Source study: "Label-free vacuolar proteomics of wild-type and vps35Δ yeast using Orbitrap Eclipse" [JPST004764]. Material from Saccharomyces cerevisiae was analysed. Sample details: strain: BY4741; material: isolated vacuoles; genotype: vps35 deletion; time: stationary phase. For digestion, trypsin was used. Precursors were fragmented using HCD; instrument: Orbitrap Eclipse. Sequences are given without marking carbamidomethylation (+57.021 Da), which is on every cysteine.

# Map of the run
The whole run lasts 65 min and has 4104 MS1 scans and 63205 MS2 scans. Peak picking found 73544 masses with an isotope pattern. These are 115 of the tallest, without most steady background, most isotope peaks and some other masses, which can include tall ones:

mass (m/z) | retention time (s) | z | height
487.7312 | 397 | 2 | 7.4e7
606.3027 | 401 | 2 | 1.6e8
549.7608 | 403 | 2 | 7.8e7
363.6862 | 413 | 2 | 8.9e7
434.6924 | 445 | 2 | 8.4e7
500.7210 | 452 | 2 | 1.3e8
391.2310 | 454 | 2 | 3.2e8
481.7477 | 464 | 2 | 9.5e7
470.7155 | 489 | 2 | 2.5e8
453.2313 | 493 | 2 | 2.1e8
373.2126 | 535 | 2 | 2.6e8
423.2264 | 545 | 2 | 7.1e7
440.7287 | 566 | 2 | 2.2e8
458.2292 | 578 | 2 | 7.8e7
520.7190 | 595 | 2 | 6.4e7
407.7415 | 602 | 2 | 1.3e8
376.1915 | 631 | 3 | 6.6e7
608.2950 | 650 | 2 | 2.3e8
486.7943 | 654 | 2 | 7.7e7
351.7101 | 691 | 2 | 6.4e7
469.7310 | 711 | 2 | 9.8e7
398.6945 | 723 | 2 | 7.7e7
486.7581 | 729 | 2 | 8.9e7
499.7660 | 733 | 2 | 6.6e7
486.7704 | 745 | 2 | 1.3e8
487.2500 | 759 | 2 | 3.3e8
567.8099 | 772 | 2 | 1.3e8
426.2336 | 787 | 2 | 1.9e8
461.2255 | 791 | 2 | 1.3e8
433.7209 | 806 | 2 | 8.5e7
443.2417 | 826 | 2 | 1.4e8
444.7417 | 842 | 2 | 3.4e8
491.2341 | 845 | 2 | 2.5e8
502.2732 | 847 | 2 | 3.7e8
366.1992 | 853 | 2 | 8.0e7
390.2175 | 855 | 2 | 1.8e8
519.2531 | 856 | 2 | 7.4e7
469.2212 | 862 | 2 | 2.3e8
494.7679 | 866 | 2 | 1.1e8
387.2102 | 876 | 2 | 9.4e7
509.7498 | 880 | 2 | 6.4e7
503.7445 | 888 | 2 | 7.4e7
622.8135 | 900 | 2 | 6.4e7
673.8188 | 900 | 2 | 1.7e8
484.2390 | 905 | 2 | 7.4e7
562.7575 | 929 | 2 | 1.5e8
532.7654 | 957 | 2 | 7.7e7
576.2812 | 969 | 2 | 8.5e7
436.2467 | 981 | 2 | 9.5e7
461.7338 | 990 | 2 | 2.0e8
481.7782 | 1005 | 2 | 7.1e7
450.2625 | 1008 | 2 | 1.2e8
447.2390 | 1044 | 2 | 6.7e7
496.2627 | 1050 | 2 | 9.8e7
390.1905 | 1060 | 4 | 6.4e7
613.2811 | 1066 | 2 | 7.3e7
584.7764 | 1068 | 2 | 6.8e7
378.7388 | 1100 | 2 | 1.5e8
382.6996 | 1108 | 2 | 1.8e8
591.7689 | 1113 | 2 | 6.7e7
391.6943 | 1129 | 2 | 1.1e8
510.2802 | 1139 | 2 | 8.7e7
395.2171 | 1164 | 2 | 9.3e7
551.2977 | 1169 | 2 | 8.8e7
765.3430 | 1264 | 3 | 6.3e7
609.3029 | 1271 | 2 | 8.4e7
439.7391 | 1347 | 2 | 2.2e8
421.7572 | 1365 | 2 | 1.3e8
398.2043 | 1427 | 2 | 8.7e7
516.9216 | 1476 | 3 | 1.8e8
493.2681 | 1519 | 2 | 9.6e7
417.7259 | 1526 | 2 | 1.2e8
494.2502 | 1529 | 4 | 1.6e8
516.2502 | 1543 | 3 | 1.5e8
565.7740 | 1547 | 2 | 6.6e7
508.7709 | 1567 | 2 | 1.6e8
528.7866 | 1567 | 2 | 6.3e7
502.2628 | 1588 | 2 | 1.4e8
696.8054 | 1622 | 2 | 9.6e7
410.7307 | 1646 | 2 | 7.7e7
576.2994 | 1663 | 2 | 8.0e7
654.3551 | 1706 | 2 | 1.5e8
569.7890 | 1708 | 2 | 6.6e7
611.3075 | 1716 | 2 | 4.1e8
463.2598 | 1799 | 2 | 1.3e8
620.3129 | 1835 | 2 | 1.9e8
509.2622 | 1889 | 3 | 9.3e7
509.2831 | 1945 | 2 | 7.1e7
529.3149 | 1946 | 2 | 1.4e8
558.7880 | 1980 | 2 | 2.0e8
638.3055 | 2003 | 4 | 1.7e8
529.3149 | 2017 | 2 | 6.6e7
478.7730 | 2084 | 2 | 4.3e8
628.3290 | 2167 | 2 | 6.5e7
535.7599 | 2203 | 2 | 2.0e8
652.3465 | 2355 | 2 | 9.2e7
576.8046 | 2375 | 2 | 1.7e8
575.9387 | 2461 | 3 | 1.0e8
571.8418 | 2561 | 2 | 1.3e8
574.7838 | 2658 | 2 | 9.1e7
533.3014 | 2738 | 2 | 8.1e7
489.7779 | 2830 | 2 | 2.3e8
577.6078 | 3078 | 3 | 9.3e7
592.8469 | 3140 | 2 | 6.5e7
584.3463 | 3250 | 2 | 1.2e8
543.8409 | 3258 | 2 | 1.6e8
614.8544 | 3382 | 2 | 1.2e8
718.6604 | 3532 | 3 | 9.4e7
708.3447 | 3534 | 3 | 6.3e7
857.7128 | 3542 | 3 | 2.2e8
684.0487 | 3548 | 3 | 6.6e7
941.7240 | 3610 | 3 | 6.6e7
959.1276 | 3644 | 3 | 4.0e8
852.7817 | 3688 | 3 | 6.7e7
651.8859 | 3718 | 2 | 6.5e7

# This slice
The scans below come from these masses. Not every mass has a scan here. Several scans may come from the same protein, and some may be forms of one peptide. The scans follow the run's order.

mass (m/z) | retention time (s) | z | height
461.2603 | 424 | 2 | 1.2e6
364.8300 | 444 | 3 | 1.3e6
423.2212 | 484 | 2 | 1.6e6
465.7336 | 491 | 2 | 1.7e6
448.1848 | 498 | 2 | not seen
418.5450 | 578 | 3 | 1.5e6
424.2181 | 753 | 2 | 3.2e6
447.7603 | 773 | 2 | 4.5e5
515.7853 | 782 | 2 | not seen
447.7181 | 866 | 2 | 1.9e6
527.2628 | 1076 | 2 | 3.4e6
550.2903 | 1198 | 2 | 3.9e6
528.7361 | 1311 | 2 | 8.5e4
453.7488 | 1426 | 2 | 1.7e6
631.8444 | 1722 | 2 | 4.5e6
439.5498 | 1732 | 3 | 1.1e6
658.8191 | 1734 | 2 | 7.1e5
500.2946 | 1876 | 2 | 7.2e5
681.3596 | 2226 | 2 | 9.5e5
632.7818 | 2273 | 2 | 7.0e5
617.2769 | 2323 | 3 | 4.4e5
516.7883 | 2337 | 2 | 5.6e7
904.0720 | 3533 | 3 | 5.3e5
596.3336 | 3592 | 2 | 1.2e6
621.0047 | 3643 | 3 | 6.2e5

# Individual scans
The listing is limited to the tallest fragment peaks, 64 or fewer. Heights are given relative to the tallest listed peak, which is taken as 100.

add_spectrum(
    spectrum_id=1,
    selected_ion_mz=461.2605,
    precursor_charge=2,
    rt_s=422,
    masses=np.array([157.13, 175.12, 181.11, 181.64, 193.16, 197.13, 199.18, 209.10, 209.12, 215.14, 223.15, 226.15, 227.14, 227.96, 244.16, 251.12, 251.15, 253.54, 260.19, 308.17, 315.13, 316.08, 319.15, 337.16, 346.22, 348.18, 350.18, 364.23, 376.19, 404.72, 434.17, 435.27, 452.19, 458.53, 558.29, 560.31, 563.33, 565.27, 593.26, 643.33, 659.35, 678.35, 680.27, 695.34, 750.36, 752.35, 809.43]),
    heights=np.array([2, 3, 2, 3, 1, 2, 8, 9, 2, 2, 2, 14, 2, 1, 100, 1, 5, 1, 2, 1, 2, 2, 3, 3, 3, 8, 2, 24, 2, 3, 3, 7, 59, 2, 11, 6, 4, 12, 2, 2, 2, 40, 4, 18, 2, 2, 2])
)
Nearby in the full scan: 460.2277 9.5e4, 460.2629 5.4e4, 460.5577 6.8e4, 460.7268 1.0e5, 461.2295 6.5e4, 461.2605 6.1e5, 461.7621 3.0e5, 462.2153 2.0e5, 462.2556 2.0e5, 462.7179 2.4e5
Sequence: ILHAQDPK
Assignment confidence: 0.99
Protein: Mannose-6-phosphate isomerase (PMI40, P29952)
Marked peaks: 181.11 -> int(HA-CO); 199.18 -> a2; 209.10 -> int(HA); 223.15 -> int(LH-CO); 226.15 -> y2-H2O; 227.14 -> y2-NH3; 244.16 -> y2; 251.15 -> int(LH); 315.13 -> int(AQD); 346.22 -> b3-H2O; 348.18 -> y6^2; 364.23 -> b3; 404.72 -> y7^2; 435.27 -> b4; 452.19 -> int(HAQD); 558.29 -> y5; 563.33 -> b5; 678.35 -> b6; 695.34 -> y6

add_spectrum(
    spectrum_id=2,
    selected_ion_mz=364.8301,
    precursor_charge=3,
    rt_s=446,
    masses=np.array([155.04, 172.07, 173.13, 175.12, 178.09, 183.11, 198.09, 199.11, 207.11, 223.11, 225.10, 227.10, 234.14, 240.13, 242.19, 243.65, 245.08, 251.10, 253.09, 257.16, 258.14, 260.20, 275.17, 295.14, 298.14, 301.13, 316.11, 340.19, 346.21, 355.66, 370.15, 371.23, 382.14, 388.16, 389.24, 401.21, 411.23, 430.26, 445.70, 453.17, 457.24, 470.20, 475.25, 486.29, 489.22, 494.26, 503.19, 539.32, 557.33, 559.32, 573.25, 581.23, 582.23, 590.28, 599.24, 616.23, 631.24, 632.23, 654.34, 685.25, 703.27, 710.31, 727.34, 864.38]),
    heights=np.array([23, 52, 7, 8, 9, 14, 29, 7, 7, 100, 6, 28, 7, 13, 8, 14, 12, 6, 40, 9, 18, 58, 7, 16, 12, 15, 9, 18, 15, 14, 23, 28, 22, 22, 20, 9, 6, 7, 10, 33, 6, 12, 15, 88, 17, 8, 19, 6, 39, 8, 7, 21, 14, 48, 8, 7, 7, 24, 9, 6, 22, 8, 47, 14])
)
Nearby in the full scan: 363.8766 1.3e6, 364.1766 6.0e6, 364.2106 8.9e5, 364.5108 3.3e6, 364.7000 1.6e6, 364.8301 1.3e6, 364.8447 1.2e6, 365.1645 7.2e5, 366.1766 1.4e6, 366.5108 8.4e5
Sequence: no confident match

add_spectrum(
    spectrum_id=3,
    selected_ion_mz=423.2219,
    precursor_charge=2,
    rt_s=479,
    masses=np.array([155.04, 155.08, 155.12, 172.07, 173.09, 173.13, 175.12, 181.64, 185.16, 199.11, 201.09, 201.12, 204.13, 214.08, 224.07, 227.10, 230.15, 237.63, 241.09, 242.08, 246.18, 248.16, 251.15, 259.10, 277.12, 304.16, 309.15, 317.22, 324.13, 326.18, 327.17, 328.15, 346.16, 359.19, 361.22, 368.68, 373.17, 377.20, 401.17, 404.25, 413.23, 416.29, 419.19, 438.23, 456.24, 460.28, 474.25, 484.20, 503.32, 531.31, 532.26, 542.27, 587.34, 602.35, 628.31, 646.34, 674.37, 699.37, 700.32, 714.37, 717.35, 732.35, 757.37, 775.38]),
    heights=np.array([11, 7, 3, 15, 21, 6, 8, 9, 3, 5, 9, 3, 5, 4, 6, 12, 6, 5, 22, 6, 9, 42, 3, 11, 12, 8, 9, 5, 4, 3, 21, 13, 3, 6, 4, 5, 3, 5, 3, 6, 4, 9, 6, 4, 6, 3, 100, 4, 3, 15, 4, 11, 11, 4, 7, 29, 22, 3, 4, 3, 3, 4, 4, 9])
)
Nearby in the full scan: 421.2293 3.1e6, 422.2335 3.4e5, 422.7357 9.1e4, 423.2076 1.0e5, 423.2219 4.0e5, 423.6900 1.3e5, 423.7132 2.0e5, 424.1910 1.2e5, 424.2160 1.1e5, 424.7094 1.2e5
Sequence: GNSLPETK
Assignment confidence: 0.99
Protein: Vacuolar amino acid transporter 4 (AVT4, P50944)
Marked peaks: 155.04 -> b2-NH3; 172.07 -> b2; 173.13 -> int(SL-CO); 199.11 -> int(PE-CO); 201.12 -> int(SL); 227.10 -> int(PE); 230.15 -> y2-H2O; 237.63 -> y4^2; 241.09 -> b3-H2O; 242.08 -> b3-NH3; 248.16 -> y2; 259.10 -> b3; 328.15 -> int(PET); 359.19 -> y3-H2O; 377.20 -> y3; 456.24 -> y4-H2O; 474.25 -> y4; 587.34 -> y5; 674.37 -> y6

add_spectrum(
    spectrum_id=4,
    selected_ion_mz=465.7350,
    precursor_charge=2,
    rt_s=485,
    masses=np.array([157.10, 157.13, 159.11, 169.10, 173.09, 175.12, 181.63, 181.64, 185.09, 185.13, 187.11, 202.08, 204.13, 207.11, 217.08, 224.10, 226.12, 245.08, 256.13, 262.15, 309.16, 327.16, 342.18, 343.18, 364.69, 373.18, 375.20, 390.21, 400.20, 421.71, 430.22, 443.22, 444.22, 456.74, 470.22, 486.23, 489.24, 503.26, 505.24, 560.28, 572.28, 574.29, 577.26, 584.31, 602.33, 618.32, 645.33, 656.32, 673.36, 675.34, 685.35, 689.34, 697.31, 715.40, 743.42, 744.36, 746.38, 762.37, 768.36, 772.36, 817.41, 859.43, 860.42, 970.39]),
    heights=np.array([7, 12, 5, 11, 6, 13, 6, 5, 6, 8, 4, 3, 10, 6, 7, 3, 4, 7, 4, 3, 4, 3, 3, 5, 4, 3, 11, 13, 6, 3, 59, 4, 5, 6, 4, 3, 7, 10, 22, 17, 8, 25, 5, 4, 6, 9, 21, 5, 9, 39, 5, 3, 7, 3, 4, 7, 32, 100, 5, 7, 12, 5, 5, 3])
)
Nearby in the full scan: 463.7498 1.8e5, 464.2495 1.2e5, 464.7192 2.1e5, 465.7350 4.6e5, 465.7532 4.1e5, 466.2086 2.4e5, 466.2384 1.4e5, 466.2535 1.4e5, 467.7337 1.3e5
Sequence: APSGLDQSR
Assignment confidence: 0.99
Protein: Fatty acid synthase subunit beta (FAS1, P07149)
Marked peaks: 157.10 -> int(PS-CO); 169.10 -> b2; 175.12 -> y1; 185.09 -> int(PS); 256.13 -> b3; 262.15 -> y2; 373.18 -> y3-NH3; 390.21 -> y3; 421.71 -> y8-NH3^2; 430.22 -> y8^2; 505.24 -> y4; 618.32 -> y5; 675.34 -> y6; 744.36 -> y7-H2O; 762.37 -> y7; 859.43 -> y8

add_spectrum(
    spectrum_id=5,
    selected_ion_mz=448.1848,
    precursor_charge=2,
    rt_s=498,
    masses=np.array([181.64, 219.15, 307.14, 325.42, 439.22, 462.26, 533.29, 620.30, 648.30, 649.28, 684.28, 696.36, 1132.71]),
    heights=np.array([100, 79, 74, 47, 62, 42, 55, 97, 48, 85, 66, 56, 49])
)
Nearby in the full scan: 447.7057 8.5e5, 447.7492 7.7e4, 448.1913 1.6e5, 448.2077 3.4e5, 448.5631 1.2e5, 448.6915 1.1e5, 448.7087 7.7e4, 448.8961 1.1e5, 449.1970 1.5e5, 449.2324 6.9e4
Sequence: DCEAICK
Assignment confidence: 0.90
Protein: Homocitrate synthase, mitochondrial (LYS21, Q12122) (or a close relative)
Marked peaks: 307.14 -> y2; 620.30 -> y5

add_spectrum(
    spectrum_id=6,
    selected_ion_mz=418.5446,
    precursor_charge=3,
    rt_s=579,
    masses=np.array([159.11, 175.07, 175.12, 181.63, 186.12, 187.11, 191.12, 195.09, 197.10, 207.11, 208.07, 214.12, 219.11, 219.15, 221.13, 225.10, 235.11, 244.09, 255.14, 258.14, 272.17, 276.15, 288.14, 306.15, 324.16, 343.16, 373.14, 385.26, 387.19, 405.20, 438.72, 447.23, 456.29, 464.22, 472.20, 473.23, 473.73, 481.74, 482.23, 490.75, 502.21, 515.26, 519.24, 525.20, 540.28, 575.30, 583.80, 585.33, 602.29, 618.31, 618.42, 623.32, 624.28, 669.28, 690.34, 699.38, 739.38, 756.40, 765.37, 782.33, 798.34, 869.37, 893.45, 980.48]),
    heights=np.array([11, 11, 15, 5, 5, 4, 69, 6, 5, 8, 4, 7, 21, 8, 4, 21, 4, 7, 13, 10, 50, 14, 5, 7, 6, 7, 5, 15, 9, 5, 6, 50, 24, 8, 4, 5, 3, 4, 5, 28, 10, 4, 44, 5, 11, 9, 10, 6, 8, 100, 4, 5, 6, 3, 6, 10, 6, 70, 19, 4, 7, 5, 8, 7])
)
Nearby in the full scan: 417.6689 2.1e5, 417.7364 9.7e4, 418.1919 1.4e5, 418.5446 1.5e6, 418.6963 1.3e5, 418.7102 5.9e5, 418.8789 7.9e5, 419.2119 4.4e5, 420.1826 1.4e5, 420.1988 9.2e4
Sequence: SSVSHGNEAIPR
Assignment confidence: 0.99
Protein: Vacuolar amino acid transporter 4 (AVT4, P50944)
Marked peaks: 159.11 -> int(SV-CO); 175.07 -> b2; 175.12 -> y1; 187.11 -> int(SV); 195.09 -> int(HG); 197.10 -> int(SH-CO); 225.10 -> int(SH); 244.09 -> int(NE); 255.14 -> y2-NH3; 272.17 -> y2; 306.15 -> int(VSH-H2O); 324.16 -> int(VSH); 343.16 -> b4-H2O; 385.26 -> y3; 438.72 -> y8-NH3^2; 447.23 -> y8^2; 456.29 -> y4; 481.74 -> y9-H2O^2; 482.23 -> y9-NH3^2; 490.75 -> y9^2; 540.28 -> y10^2; 583.80 -> y11^2; 585.33 -> y5; 699.38 -> y6; 739.38 -> y7-NH3; 756.40 -> y7; 798.34 -> b8; 869.37 -> b9; 893.45 -> y8; 980.48 -> y9

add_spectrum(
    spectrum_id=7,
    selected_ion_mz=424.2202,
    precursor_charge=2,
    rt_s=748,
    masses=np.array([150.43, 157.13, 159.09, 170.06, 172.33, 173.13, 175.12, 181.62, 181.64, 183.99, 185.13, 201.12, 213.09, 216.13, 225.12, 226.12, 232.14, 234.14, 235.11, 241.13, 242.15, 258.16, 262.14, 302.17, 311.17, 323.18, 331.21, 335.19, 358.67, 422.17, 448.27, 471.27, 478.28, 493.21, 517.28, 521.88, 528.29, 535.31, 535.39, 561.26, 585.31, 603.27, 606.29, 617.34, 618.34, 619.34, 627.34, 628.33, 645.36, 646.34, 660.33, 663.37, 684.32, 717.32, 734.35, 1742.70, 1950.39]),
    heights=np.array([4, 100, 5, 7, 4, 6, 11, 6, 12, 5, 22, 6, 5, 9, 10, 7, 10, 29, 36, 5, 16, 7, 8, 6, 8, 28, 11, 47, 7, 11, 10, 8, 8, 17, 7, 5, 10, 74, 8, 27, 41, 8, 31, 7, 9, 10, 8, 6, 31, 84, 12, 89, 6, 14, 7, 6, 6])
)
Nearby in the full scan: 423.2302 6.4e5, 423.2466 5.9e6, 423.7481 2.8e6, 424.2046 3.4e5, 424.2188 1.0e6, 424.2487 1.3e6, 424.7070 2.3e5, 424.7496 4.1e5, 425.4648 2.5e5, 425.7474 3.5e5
Sequence: LQIACDK
Assignment confidence: 0.90
Protein: Protein HOS4 (HOS4, P40480)
Marked peaks: 225.12 -> b2-NH3; 242.15 -> b2; 262.14 -> y2; 358.67 -> y6-H2O^2; 422.17 -> y3; 493.21 -> y4; 606.29 -> y5; 717.32 -> y6-NH3; 734.35 -> y6
Further peaks fit a co-eluting peptide: ALQSLTSK [z=2] - 185.13 -> b2; 234.14 -> y2; 335.19 -> y3; 448.27 -> y4; 535.31 -> y5; 663.37 -> y6

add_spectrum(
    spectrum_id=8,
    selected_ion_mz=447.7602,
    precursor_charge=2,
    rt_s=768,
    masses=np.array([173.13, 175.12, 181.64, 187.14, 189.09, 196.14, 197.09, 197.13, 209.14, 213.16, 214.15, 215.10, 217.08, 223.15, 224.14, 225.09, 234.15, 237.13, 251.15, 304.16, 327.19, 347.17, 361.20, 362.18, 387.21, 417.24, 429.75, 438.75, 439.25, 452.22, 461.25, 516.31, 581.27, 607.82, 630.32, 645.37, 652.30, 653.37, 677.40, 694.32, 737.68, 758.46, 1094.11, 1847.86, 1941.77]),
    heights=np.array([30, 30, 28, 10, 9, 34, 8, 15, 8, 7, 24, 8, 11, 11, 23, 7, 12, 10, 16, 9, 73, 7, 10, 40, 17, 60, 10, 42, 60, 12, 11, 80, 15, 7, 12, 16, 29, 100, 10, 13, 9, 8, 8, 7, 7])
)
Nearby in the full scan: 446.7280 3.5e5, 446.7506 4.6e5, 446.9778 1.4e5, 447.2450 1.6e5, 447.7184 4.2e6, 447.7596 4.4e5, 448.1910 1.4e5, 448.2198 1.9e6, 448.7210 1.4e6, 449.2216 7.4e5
Sequence: QLHVLER
Assignment confidence: 0.99
Protein: Protein ERP3 (ERP3, Q12403)
Marked peaks: 175.12 -> y1; 209.14 -> int(HV-CO); 213.16 -> int(VL); 214.15 -> a2; 223.15 -> int(LH-CO); 224.14 -> b2-H2O; 237.13 -> int(HV); 251.15 -> int(LH); 304.16 -> y2; 327.19 -> y5^2; 361.20 -> b3-H2O; 362.18 -> b3-NH3; 417.24 -> y3; 438.75 -> precursor-H2O^2; 439.25 -> precursor-NH3^2; 461.25 -> b4-NH3; 516.31 -> y4; 653.37 -> y5

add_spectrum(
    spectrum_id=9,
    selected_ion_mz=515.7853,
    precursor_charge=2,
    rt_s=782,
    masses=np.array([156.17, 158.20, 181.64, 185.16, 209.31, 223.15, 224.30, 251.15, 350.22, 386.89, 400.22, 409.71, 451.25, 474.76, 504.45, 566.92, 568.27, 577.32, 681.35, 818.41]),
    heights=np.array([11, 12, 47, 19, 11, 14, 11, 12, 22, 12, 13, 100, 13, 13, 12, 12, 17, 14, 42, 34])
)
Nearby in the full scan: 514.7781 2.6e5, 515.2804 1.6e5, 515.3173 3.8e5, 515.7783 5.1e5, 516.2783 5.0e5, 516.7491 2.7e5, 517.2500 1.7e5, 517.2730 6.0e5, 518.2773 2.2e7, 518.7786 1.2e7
Sequence: LVHLSNGYK
Assignment confidence: 0.90
Protein: Fatty acid synthase subunit beta (FAS1, P07149)
Marked peaks: 185.16 -> a2; 223.15 -> int(HL-CO); 251.15 -> int(HL); 350.22 -> b3; 409.71 -> y7^2; 568.27 -> y5; 681.35 -> y6; 818.41 -> y7

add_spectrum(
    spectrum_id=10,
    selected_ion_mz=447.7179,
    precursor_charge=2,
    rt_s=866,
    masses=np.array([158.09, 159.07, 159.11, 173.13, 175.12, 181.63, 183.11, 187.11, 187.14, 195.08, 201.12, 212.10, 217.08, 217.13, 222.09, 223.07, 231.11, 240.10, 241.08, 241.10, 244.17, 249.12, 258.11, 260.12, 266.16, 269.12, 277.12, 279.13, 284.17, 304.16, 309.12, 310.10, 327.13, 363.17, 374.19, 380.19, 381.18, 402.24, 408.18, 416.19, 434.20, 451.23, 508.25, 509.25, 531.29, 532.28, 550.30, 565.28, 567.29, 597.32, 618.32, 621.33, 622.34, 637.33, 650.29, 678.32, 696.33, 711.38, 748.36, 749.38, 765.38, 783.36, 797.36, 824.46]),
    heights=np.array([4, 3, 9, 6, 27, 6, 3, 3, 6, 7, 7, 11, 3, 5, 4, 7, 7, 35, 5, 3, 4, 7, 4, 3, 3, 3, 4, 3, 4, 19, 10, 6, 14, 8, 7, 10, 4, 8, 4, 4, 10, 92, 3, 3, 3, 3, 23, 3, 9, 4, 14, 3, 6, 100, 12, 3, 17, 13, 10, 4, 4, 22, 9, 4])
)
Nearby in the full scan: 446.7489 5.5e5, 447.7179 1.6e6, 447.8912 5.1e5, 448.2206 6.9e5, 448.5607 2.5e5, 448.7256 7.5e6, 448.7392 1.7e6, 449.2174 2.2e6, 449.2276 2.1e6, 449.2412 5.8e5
Sequence: EQSVFER
Assignment confidence: 0.99
Protein: Protein transport protein BOS1 (BOS1, P25385)
Marked peaks: 158.09 -> y1-NH3; 159.11 -> int(SV-CO); 175.12 -> y1; 187.11 -> int(SV); 240.10 -> b2-H2O; 241.08 -> b2-NH3; 249.12 -> int(FE-CO); 258.11 -> b2; 277.12 -> int(FE); 304.16 -> y2; 327.13 -> b3-H2O; 374.19 -> y6-H2O^2; 434.20 -> y3-NH3; 451.23 -> y3; 550.30 -> y4; 637.33 -> y5; 748.36 -> y6-NH3

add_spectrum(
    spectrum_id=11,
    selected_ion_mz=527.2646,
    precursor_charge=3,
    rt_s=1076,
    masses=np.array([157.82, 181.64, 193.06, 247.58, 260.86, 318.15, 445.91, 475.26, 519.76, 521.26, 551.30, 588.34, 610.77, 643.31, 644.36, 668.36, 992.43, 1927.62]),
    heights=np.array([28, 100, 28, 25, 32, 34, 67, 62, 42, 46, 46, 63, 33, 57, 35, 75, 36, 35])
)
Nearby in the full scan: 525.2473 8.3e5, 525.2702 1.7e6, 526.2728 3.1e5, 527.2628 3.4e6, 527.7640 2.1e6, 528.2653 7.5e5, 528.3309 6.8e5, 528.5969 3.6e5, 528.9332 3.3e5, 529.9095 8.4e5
Sequence: EDPHRDEIINSVR
Assignment confidence: 0.90
Protein: Vacuolar amino acid transporter 4 (AVT4, P50944)
Marked peaks: 318.15 -> b5^2; 445.91 -> y11^3; 475.26 -> y4; 521.26 -> precursor-H2O^3; 551.30 -> y9^2; 588.34 -> y5; 668.36 -> y11^2; 992.43 -> b8

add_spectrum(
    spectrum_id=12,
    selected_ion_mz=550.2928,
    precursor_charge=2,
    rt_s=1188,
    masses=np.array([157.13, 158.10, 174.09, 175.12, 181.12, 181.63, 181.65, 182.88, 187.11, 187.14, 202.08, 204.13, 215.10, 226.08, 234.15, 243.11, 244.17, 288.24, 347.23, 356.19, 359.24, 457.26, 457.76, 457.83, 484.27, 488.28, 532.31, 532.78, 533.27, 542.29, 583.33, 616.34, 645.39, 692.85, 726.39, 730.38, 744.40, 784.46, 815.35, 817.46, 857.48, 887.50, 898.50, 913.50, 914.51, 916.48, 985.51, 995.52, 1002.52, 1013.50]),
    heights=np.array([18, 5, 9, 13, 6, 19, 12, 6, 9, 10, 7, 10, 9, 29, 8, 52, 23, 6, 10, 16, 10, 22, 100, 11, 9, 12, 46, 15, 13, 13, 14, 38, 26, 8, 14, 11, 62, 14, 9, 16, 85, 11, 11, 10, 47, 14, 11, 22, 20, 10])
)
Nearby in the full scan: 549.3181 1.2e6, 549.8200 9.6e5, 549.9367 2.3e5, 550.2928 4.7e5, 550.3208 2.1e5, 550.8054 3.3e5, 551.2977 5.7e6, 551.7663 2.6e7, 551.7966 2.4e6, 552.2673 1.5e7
Sequence: NQLQQELAR
Assignment confidence: 0.99
Protein: Protein transport protein BOS1 (BOS1, P25385)
Marked peaks: 175.12 -> y1; 226.08 -> b2-NH3; 243.11 -> b2; 356.19 -> b3; 359.24 -> y3; 484.27 -> y8-H2O^2; 488.28 -> y4; 616.34 -> y5; 726.39 -> y6-H2O; 744.40 -> y6; 857.48 -> y7

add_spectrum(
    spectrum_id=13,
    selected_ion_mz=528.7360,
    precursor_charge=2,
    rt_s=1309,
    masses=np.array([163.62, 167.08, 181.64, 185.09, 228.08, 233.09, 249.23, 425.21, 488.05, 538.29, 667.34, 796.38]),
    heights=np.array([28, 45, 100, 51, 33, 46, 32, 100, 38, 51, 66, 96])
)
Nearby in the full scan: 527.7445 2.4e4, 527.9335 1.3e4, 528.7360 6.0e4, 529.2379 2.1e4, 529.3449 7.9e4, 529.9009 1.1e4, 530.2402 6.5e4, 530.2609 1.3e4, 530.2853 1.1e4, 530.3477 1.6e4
Sequence: EMEEISYR
Assignment confidence: 0.99
Protein: Protein HOS4 (HOS4, P40480)
Marked peaks: 233.09 -> a2; 425.21 -> y3; 538.29 -> y4; 667.34 -> y5; 796.38 -> y6

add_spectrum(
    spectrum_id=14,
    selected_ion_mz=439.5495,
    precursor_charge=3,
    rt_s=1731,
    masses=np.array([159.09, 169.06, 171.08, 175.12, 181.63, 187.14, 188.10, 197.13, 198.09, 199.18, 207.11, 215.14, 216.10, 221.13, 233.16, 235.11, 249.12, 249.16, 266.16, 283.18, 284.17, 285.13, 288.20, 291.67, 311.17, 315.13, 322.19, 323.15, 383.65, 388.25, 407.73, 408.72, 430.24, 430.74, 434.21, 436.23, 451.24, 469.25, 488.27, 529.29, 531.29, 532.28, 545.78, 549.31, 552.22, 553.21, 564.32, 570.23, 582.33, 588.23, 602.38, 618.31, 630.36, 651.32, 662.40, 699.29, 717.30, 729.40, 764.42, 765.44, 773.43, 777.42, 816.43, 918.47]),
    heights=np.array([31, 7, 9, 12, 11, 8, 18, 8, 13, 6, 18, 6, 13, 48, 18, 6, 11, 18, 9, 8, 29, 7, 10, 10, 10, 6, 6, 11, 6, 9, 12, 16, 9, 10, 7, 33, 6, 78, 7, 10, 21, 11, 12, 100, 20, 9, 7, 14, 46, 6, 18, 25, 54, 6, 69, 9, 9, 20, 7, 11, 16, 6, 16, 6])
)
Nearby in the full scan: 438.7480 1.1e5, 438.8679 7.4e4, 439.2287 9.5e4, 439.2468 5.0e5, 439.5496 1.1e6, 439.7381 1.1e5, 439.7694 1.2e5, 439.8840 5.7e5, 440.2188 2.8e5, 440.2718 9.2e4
Sequence: QGEWSFIGQHK
Assignment confidence: 0.99
Protein: Protein ERP3 (ERP3, Q12403)
Marked peaks: 159.09 -> imm. W; 169.06 -> b2-NH3; 266.16 -> y2-H2O; 284.17 -> y2; 291.67 -> y5^2; 315.13 -> b3; 323.15 -> int(GQH); 408.72 -> y7^2; 436.23 -> int(IGQH); 451.24 -> y4-H2O; 469.25 -> y4; 570.23 -> b5-H2O; 582.33 -> y5; 588.23 -> b5; 717.30 -> b6-H2O; 729.40 -> y6; 816.43 -> y7

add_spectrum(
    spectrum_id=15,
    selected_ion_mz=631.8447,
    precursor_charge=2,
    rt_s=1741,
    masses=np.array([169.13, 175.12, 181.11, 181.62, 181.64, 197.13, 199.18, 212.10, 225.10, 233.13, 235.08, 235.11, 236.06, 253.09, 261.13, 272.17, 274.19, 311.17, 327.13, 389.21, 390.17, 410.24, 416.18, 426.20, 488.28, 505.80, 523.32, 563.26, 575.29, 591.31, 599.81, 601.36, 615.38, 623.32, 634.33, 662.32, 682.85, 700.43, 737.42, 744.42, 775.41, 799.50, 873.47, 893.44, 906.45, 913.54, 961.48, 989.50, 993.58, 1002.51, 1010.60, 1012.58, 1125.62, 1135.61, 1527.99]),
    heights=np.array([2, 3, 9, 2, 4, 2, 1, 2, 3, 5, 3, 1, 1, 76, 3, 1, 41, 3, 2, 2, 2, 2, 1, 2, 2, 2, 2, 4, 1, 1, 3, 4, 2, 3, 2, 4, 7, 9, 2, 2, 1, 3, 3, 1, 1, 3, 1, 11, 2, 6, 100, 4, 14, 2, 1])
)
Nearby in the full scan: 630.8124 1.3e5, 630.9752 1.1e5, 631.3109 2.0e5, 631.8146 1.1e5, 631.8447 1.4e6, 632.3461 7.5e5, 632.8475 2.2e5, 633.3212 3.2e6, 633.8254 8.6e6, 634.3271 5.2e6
Sequence: HDPNVVLVDVR
Assignment confidence: 0.99
Protein: Thiosulfate:glutathione sulfurtransferase (RDL1, Q12305)
Marked peaks: 175.12 -> y1; 212.10 -> int(PN); 225.10 -> a2; 235.08 -> b2-H2O; 253.09 -> b2; 274.19 -> y2; 311.17 -> int(PNV); 327.13 -> int(DPN); 389.21 -> y3; 410.24 -> int(PNVV); 426.20 -> int(DPNV); 488.28 -> y4; 505.80 -> y9^2; 523.32 -> int(PNVVL); 563.26 -> b5; 601.36 -> y5; 634.33 -> a6; 662.32 -> b6; 700.43 -> y6; 799.50 -> y7; 913.54 -> y8; 989.50 -> b9; 993.58 -> y9-NH3; 1010.60 -> y9; 1125.62 -> y10

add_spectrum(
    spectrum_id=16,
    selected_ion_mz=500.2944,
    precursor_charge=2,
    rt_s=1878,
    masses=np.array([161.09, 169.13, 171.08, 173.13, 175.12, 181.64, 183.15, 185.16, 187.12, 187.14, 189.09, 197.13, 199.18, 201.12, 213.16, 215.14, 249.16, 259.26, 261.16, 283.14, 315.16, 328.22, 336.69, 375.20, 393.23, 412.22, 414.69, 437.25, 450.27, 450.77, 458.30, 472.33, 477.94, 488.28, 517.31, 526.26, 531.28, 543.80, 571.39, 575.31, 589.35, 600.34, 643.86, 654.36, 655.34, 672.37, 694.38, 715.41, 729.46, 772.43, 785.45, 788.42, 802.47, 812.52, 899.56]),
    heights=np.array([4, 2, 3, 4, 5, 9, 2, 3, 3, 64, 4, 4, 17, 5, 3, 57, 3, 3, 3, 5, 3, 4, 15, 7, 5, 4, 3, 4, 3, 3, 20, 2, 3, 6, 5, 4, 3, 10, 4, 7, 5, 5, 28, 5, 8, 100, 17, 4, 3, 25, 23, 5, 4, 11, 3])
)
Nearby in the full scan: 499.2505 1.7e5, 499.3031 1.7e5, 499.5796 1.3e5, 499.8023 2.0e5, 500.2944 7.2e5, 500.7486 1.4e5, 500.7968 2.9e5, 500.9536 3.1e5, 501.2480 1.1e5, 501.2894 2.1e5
Sequence: TLIPSLNNK
Assignment confidence: 0.99
Protein: DNA-directed RNA polymerase II subunit RPB4 (RPB4, P20433)
Marked peaks: 173.13 -> int(SL-CO); 187.14 -> a2; 197.13 -> b2-H2O; 201.12 -> int(SL); 215.14 -> b2; 261.16 -> y2; 315.16 -> int(SLN); 328.22 -> b3; 336.69 -> y6^2; 375.20 -> y3; 393.23 -> y7^2; 412.22 -> int(PSLN); 488.28 -> y4; 526.26 -> int(PSLNN); 575.31 -> y5; 654.36 -> y6-H2O; 655.34 -> y6-NH3; 672.37 -> y6; 785.45 -> y7

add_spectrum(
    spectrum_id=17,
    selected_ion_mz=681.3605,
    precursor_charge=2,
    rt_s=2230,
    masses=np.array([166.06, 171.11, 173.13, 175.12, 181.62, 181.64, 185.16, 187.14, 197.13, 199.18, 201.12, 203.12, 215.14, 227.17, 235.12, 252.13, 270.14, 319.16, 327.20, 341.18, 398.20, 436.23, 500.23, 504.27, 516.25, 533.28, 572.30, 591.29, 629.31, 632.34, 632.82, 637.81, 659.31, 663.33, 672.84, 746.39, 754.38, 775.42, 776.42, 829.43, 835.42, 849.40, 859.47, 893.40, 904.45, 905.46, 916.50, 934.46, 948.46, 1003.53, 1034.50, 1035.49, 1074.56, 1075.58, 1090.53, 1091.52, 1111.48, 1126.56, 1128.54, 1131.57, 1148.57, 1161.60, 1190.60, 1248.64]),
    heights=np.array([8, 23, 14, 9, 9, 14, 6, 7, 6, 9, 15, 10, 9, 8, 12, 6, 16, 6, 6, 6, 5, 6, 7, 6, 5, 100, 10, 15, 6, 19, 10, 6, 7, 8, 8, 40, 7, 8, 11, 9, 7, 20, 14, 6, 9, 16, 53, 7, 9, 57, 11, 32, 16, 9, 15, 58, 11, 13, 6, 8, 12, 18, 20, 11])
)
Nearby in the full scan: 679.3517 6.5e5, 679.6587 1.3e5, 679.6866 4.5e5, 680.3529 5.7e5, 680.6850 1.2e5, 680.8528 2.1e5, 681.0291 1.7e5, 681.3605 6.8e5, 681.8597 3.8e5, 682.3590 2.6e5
Sequence: LSSASGLNVPGGFR
Assignment confidence: 0.99
Protein: Vacuolar amino acid transporter 4 (AVT4, P50944)
Marked peaks: 171.11 -> int(GL); 173.13 -> a2; 175.12 -> y1; 197.13 -> int(VP); 201.12 -> b2; 270.14 -> b3-H2O; 327.20 -> int(LNV); 341.18 -> b4-H2O; 436.23 -> y4; 516.25 -> y5-NH3; 533.28 -> y5; 572.30 -> y12-H2O^2; 746.39 -> y7; 859.47 -> y8; 916.50 -> y9; 1003.53 -> y10; 1074.56 -> y11; 1161.60 -> y12; 1248.64 -> y13

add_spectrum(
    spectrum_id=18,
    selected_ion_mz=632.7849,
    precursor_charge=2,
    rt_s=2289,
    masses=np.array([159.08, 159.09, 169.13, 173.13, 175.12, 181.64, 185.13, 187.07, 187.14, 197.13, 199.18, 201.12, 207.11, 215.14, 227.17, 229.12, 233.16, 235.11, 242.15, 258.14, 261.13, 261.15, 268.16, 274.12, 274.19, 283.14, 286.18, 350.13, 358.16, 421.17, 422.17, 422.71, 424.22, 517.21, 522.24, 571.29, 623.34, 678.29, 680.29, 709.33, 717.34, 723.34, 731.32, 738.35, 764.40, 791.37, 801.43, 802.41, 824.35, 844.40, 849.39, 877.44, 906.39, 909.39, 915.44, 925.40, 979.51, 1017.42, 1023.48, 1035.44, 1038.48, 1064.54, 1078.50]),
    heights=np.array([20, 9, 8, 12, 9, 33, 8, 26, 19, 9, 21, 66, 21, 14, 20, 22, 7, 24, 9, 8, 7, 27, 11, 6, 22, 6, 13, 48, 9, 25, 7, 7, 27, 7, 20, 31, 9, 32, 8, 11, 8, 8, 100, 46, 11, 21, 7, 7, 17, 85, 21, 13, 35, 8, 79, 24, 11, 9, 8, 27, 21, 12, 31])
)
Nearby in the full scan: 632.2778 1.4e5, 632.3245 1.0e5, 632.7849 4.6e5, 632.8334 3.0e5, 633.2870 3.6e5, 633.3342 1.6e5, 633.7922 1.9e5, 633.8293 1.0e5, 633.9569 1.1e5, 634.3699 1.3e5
Sequence: GEYAICFYGGK
Assignment confidence: 0.99
Protein: Protein ERP3 (ERP3, Q12403)
Marked peaks: 159.08 -> a2; 187.07 -> b2; 261.15 -> y3; 350.13 -> b3; 421.17 -> b4; 424.22 -> y4; 571.29 -> y5; 731.32 -> y6; 844.40 -> y7; 915.44 -> y8; 1078.50 -> y9

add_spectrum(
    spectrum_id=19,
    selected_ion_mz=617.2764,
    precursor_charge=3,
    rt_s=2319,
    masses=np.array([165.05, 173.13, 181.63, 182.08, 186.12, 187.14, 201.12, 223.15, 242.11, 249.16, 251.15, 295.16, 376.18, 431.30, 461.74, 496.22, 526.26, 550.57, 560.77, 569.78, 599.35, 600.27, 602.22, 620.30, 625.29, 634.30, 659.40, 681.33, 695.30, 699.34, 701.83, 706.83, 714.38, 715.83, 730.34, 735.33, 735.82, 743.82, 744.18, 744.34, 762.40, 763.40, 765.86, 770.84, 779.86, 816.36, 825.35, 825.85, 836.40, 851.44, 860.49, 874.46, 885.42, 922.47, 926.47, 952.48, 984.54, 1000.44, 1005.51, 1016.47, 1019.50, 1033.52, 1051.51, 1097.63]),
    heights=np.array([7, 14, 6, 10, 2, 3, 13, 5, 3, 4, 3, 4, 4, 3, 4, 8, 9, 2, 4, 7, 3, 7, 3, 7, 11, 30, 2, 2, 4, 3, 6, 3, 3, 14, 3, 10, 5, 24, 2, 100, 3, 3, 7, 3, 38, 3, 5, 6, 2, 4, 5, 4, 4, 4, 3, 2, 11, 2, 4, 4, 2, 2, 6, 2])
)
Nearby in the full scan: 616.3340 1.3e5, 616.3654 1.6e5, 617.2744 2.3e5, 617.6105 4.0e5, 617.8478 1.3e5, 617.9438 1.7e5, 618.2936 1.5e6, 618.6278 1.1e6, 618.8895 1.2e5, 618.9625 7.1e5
Sequence: SLYPGSMNDWVSHGGDK
Assignment confidence: 0.99
Protein: Thiosulfate:glutathione sulfurtransferase (RDL1, Q12305)
Marked peaks: 173.13 -> a2; 201.12 -> b2; 376.18 -> y4; 496.22 -> y5-NH3; 550.57 -> y15^3; 600.27 -> y6; 681.33 -> y7-H2O; 695.30 -> y13^2; 699.34 -> y7; 743.82 -> y14^2; 825.35 -> y15^2; 825.85 -> y15^2 M+1; 885.42 -> y8; 1000.44 -> y9

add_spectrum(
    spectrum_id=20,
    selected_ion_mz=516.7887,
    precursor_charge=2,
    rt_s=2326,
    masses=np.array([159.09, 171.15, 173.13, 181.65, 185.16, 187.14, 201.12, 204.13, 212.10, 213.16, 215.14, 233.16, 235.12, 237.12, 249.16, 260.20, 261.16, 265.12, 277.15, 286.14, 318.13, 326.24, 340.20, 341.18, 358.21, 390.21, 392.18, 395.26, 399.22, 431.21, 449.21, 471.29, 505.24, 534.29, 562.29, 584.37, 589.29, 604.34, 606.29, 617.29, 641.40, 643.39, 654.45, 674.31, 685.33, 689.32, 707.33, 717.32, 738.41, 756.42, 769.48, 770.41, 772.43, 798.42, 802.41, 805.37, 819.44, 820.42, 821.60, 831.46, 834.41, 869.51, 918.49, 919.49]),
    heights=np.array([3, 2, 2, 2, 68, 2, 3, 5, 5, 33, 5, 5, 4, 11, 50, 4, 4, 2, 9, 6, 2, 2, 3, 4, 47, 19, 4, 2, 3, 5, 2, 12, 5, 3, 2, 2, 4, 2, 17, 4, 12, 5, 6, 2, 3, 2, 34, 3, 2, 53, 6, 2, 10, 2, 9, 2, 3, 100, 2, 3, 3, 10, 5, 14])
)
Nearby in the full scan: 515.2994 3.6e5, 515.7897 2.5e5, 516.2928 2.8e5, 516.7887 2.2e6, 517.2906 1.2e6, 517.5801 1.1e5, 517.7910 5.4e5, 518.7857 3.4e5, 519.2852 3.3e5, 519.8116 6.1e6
Sequence: YLDGILPNK
Assignment confidence: 0.99
Protein: Fatty acid elongase 3 (ELO3, P40319)
Marked peaks: 249.16 -> a2; 261.16 -> y2; 277.15 -> b2; 286.14 -> int(LDG); 340.20 -> y3-H2O; 341.18 -> y3-NH3; 358.21 -> y3; 392.18 -> b3; 399.22 -> int(LDGI); 449.21 -> b4; 471.29 -> y4; 534.29 -> a5; 562.29 -> b5; 584.37 -> y5; 641.40 -> y6; 738.41 -> y7-H2O; 756.42 -> y7; 772.43 -> b7; 869.51 -> y8
Further peaks fit a co-eluting peptide: LVLTTDWGK [z=2] - 204.13 -> y2; 213.16 -> b2; 326.24 -> b3; 390.21 -> y3; 505.24 -> y4; 606.29 -> y5; 707.33 -> y6; 820.42 -> y7; 919.49 -> y8

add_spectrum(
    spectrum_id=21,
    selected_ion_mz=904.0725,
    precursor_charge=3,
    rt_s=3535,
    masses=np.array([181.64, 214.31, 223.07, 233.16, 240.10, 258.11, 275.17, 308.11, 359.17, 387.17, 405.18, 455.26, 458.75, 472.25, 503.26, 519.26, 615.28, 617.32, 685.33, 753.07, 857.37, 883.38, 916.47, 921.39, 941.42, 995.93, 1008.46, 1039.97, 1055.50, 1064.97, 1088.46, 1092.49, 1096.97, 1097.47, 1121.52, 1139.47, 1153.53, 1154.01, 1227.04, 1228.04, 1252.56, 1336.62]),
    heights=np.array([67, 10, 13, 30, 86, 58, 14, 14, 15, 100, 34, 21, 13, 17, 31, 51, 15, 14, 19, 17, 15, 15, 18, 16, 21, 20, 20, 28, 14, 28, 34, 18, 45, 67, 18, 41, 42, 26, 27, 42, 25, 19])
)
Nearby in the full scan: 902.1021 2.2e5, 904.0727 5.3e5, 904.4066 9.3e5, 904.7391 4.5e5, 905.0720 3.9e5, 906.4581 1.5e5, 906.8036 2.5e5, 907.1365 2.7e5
Sequence: EQFLNAQDIDHFLSMCQNPM[Oxidation]QK
Assignment confidence: 0.85
Other contenders: something unlisted [0.15]
Protein: Fatty acid synthase subunit beta (FAS1, P07149)
Marked peaks: 240.10 -> b2-H2O; 258.11 -> b2; 275.17 -> y2; 387.17 -> b3-H2O; 405.18 -> b3; 455.26 -> y4-CH4SO; 519.26 -> y4; 615.28 -> b5-NH3; 685.33 -> b6-H2O; 921.39 -> y7; 995.93 -> y16-NH3^2; 1039.97 -> y17^2; 1064.97 -> y18-CH4SO^2; 1088.46 -> y18-NH3^2; 1096.97 -> y18^2; 1097.47 -> y18^2 M+1; 1121.52 -> y19-CH4SO^2; 1139.47 -> y9; 1153.53 -> y19^2; 1227.04 -> y20^2; 1252.56 -> y10

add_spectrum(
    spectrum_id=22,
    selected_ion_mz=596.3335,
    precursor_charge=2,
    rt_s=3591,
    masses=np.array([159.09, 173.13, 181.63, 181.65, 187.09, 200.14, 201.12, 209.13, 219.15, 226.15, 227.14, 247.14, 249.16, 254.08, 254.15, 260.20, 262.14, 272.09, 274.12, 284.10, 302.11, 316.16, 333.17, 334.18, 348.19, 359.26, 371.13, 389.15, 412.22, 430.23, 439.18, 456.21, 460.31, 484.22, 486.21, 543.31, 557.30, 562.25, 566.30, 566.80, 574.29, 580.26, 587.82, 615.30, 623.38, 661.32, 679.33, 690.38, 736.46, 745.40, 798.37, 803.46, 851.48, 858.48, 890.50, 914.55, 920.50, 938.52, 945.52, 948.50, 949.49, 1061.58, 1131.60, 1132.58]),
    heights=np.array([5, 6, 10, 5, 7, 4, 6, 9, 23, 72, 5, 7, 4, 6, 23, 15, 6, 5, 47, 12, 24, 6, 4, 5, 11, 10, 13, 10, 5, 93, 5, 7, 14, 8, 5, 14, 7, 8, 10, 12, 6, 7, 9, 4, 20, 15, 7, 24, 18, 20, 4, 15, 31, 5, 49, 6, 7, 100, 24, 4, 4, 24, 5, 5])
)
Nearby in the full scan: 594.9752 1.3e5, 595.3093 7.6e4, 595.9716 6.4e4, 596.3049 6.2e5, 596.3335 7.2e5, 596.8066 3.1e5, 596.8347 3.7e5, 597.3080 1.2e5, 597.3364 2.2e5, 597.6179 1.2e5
Sequence: FVSLPMAWIK
Assignment confidence: 0.90
Protein: Protein HOS4 (HOS4, P40480)
Marked peaks: 159.09 -> imm. W; 219.15 -> a2; 247.14 -> b2; 260.20 -> y2; 316.16 -> b3-H2O; 334.18 -> b3; 587.82 -> precursor-NH3^2; 745.40 -> y6; 858.48 -> y7; 945.52 -> y8

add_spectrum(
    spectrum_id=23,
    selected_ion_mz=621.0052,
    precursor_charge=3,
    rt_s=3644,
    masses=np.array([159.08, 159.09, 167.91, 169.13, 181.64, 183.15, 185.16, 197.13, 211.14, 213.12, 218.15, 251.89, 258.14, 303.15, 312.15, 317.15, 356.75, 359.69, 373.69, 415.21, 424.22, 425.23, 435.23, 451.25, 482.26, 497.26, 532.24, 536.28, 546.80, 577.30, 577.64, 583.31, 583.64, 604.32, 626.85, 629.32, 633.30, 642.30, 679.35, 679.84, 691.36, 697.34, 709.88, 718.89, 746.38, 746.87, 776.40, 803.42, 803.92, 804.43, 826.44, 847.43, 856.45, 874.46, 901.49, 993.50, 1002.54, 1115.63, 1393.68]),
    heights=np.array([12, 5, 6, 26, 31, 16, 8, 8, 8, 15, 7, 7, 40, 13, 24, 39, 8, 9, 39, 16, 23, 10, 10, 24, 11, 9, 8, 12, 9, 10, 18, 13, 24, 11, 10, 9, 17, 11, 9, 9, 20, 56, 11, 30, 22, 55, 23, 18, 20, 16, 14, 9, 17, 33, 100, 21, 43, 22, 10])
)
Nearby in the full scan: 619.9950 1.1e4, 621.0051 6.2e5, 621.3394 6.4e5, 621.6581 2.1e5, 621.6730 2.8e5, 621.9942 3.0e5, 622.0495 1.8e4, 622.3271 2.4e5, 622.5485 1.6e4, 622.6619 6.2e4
Sequence: IPVDPSHLTPLWNMLK
Assignment confidence: 0.99
Protein: Protein HOS4 (HOS4, P40480)
Marked peaks: 159.09 -> imm. W; 183.15 -> a2; 211.14 -> b2; 312.15 -> int(PVD); 373.69 -> b7^2; 435.23 -> int(PSHL); 451.25 -> y7^2; 583.31 -> y15^3; 583.64 -> y15^3 M+1; 626.85 -> y10^2; 633.30 -> int(PVDPSH); 691.36 -> y5; 709.88 -> y12-H2O^2; 718.89 -> y12^2; 746.38 -> b7; 776.40 -> y13^2; 804.43 -> y6; 874.46 -> y15^2; 901.49 -> y7; 1002.54 -> y8; 1115.63 -> y9

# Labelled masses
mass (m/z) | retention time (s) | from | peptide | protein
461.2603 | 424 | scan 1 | ILHAQDPK | PMI40
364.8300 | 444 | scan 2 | unlabelled | -
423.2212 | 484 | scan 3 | GNSLPETK | AVT4
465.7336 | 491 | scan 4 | APSGLDQSR | FAS1
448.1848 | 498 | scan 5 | DCEAICK | LYS21 (or a close relative)
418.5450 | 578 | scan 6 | SSVSHGNEAIPR | AVT4
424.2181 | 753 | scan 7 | LQIACDK | HOS4
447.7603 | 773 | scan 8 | QLHVLER | ERP3
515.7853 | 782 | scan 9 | LVHLSNGYK | FAS1
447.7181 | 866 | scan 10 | EQSVFER | BOS1
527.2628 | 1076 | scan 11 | EDPHRDEIINSVR | AVT4
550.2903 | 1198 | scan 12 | NQLQQELAR | BOS1
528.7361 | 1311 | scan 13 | EMEEISYR | HOS4
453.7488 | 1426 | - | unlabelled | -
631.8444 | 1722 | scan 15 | HDPNVVLVDVR | RDL1
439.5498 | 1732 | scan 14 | QGEWSFIGQHK | ERP3
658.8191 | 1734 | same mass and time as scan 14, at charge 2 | QGEWSFIGQHK | ERP3
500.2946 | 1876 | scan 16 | TLIPSLNNK | RPB4
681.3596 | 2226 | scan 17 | LSSASGLNVPGGFR | AVT4
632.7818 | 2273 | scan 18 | GEYAICFYGGK | ERP3
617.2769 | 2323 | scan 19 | SLYPGSMNDWVSHGGDK | RDL1
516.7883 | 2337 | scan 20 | YLDGILPNK | ELO3
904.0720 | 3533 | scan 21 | EQFLNAQDIDHFLSMCQNPM[Oxidation]QK | FAS1
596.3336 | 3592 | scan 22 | FVSLPMAWIK | HOS4
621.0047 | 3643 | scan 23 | IPVDPSHLTPLWNMLK | HOS4

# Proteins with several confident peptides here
- Scans 3, 6, 11 and 17: 4 peptides of Vacuolar amino acid transporter 4 (AVT4, P50944). These scans cover residues 78-90, 100-111, 179-192 and 673-680 of its 713 residues.
- Scans 4, 9 and 21: 3 peptides of Fatty acid synthase subunit beta (FAS1, P07149). These scans cover residues 398-406, 992-1013 and 1350-1358 of its 2051 residues.
- Scans 7, 13, 22 and 23: 4 peptides of Protein HOS4 (HOS4, P40480). These scans cover residues 334-340, 865-872, 938-953 and 997-1006 of its 1083 residues.
- Scans 8, 14 and 18: 3 peptides of Protein ERP3 (ERP3, Q12403). These scans cover residues 85-106 and 162-168 of its 225 residues.
- Scans 10 and 12: 2 peptides of Protein transport protein BOS1 (BOS1, P25385). These scans cover residues 13-21 and 158-164 of its 244 residues.
- Scans 15 and 19: 2 peptides of Thiosulfate:glutathione sulfurtransferase (RDL1, Q12305). These scans cover residues 37-47 and 120-136 of its 139 residues.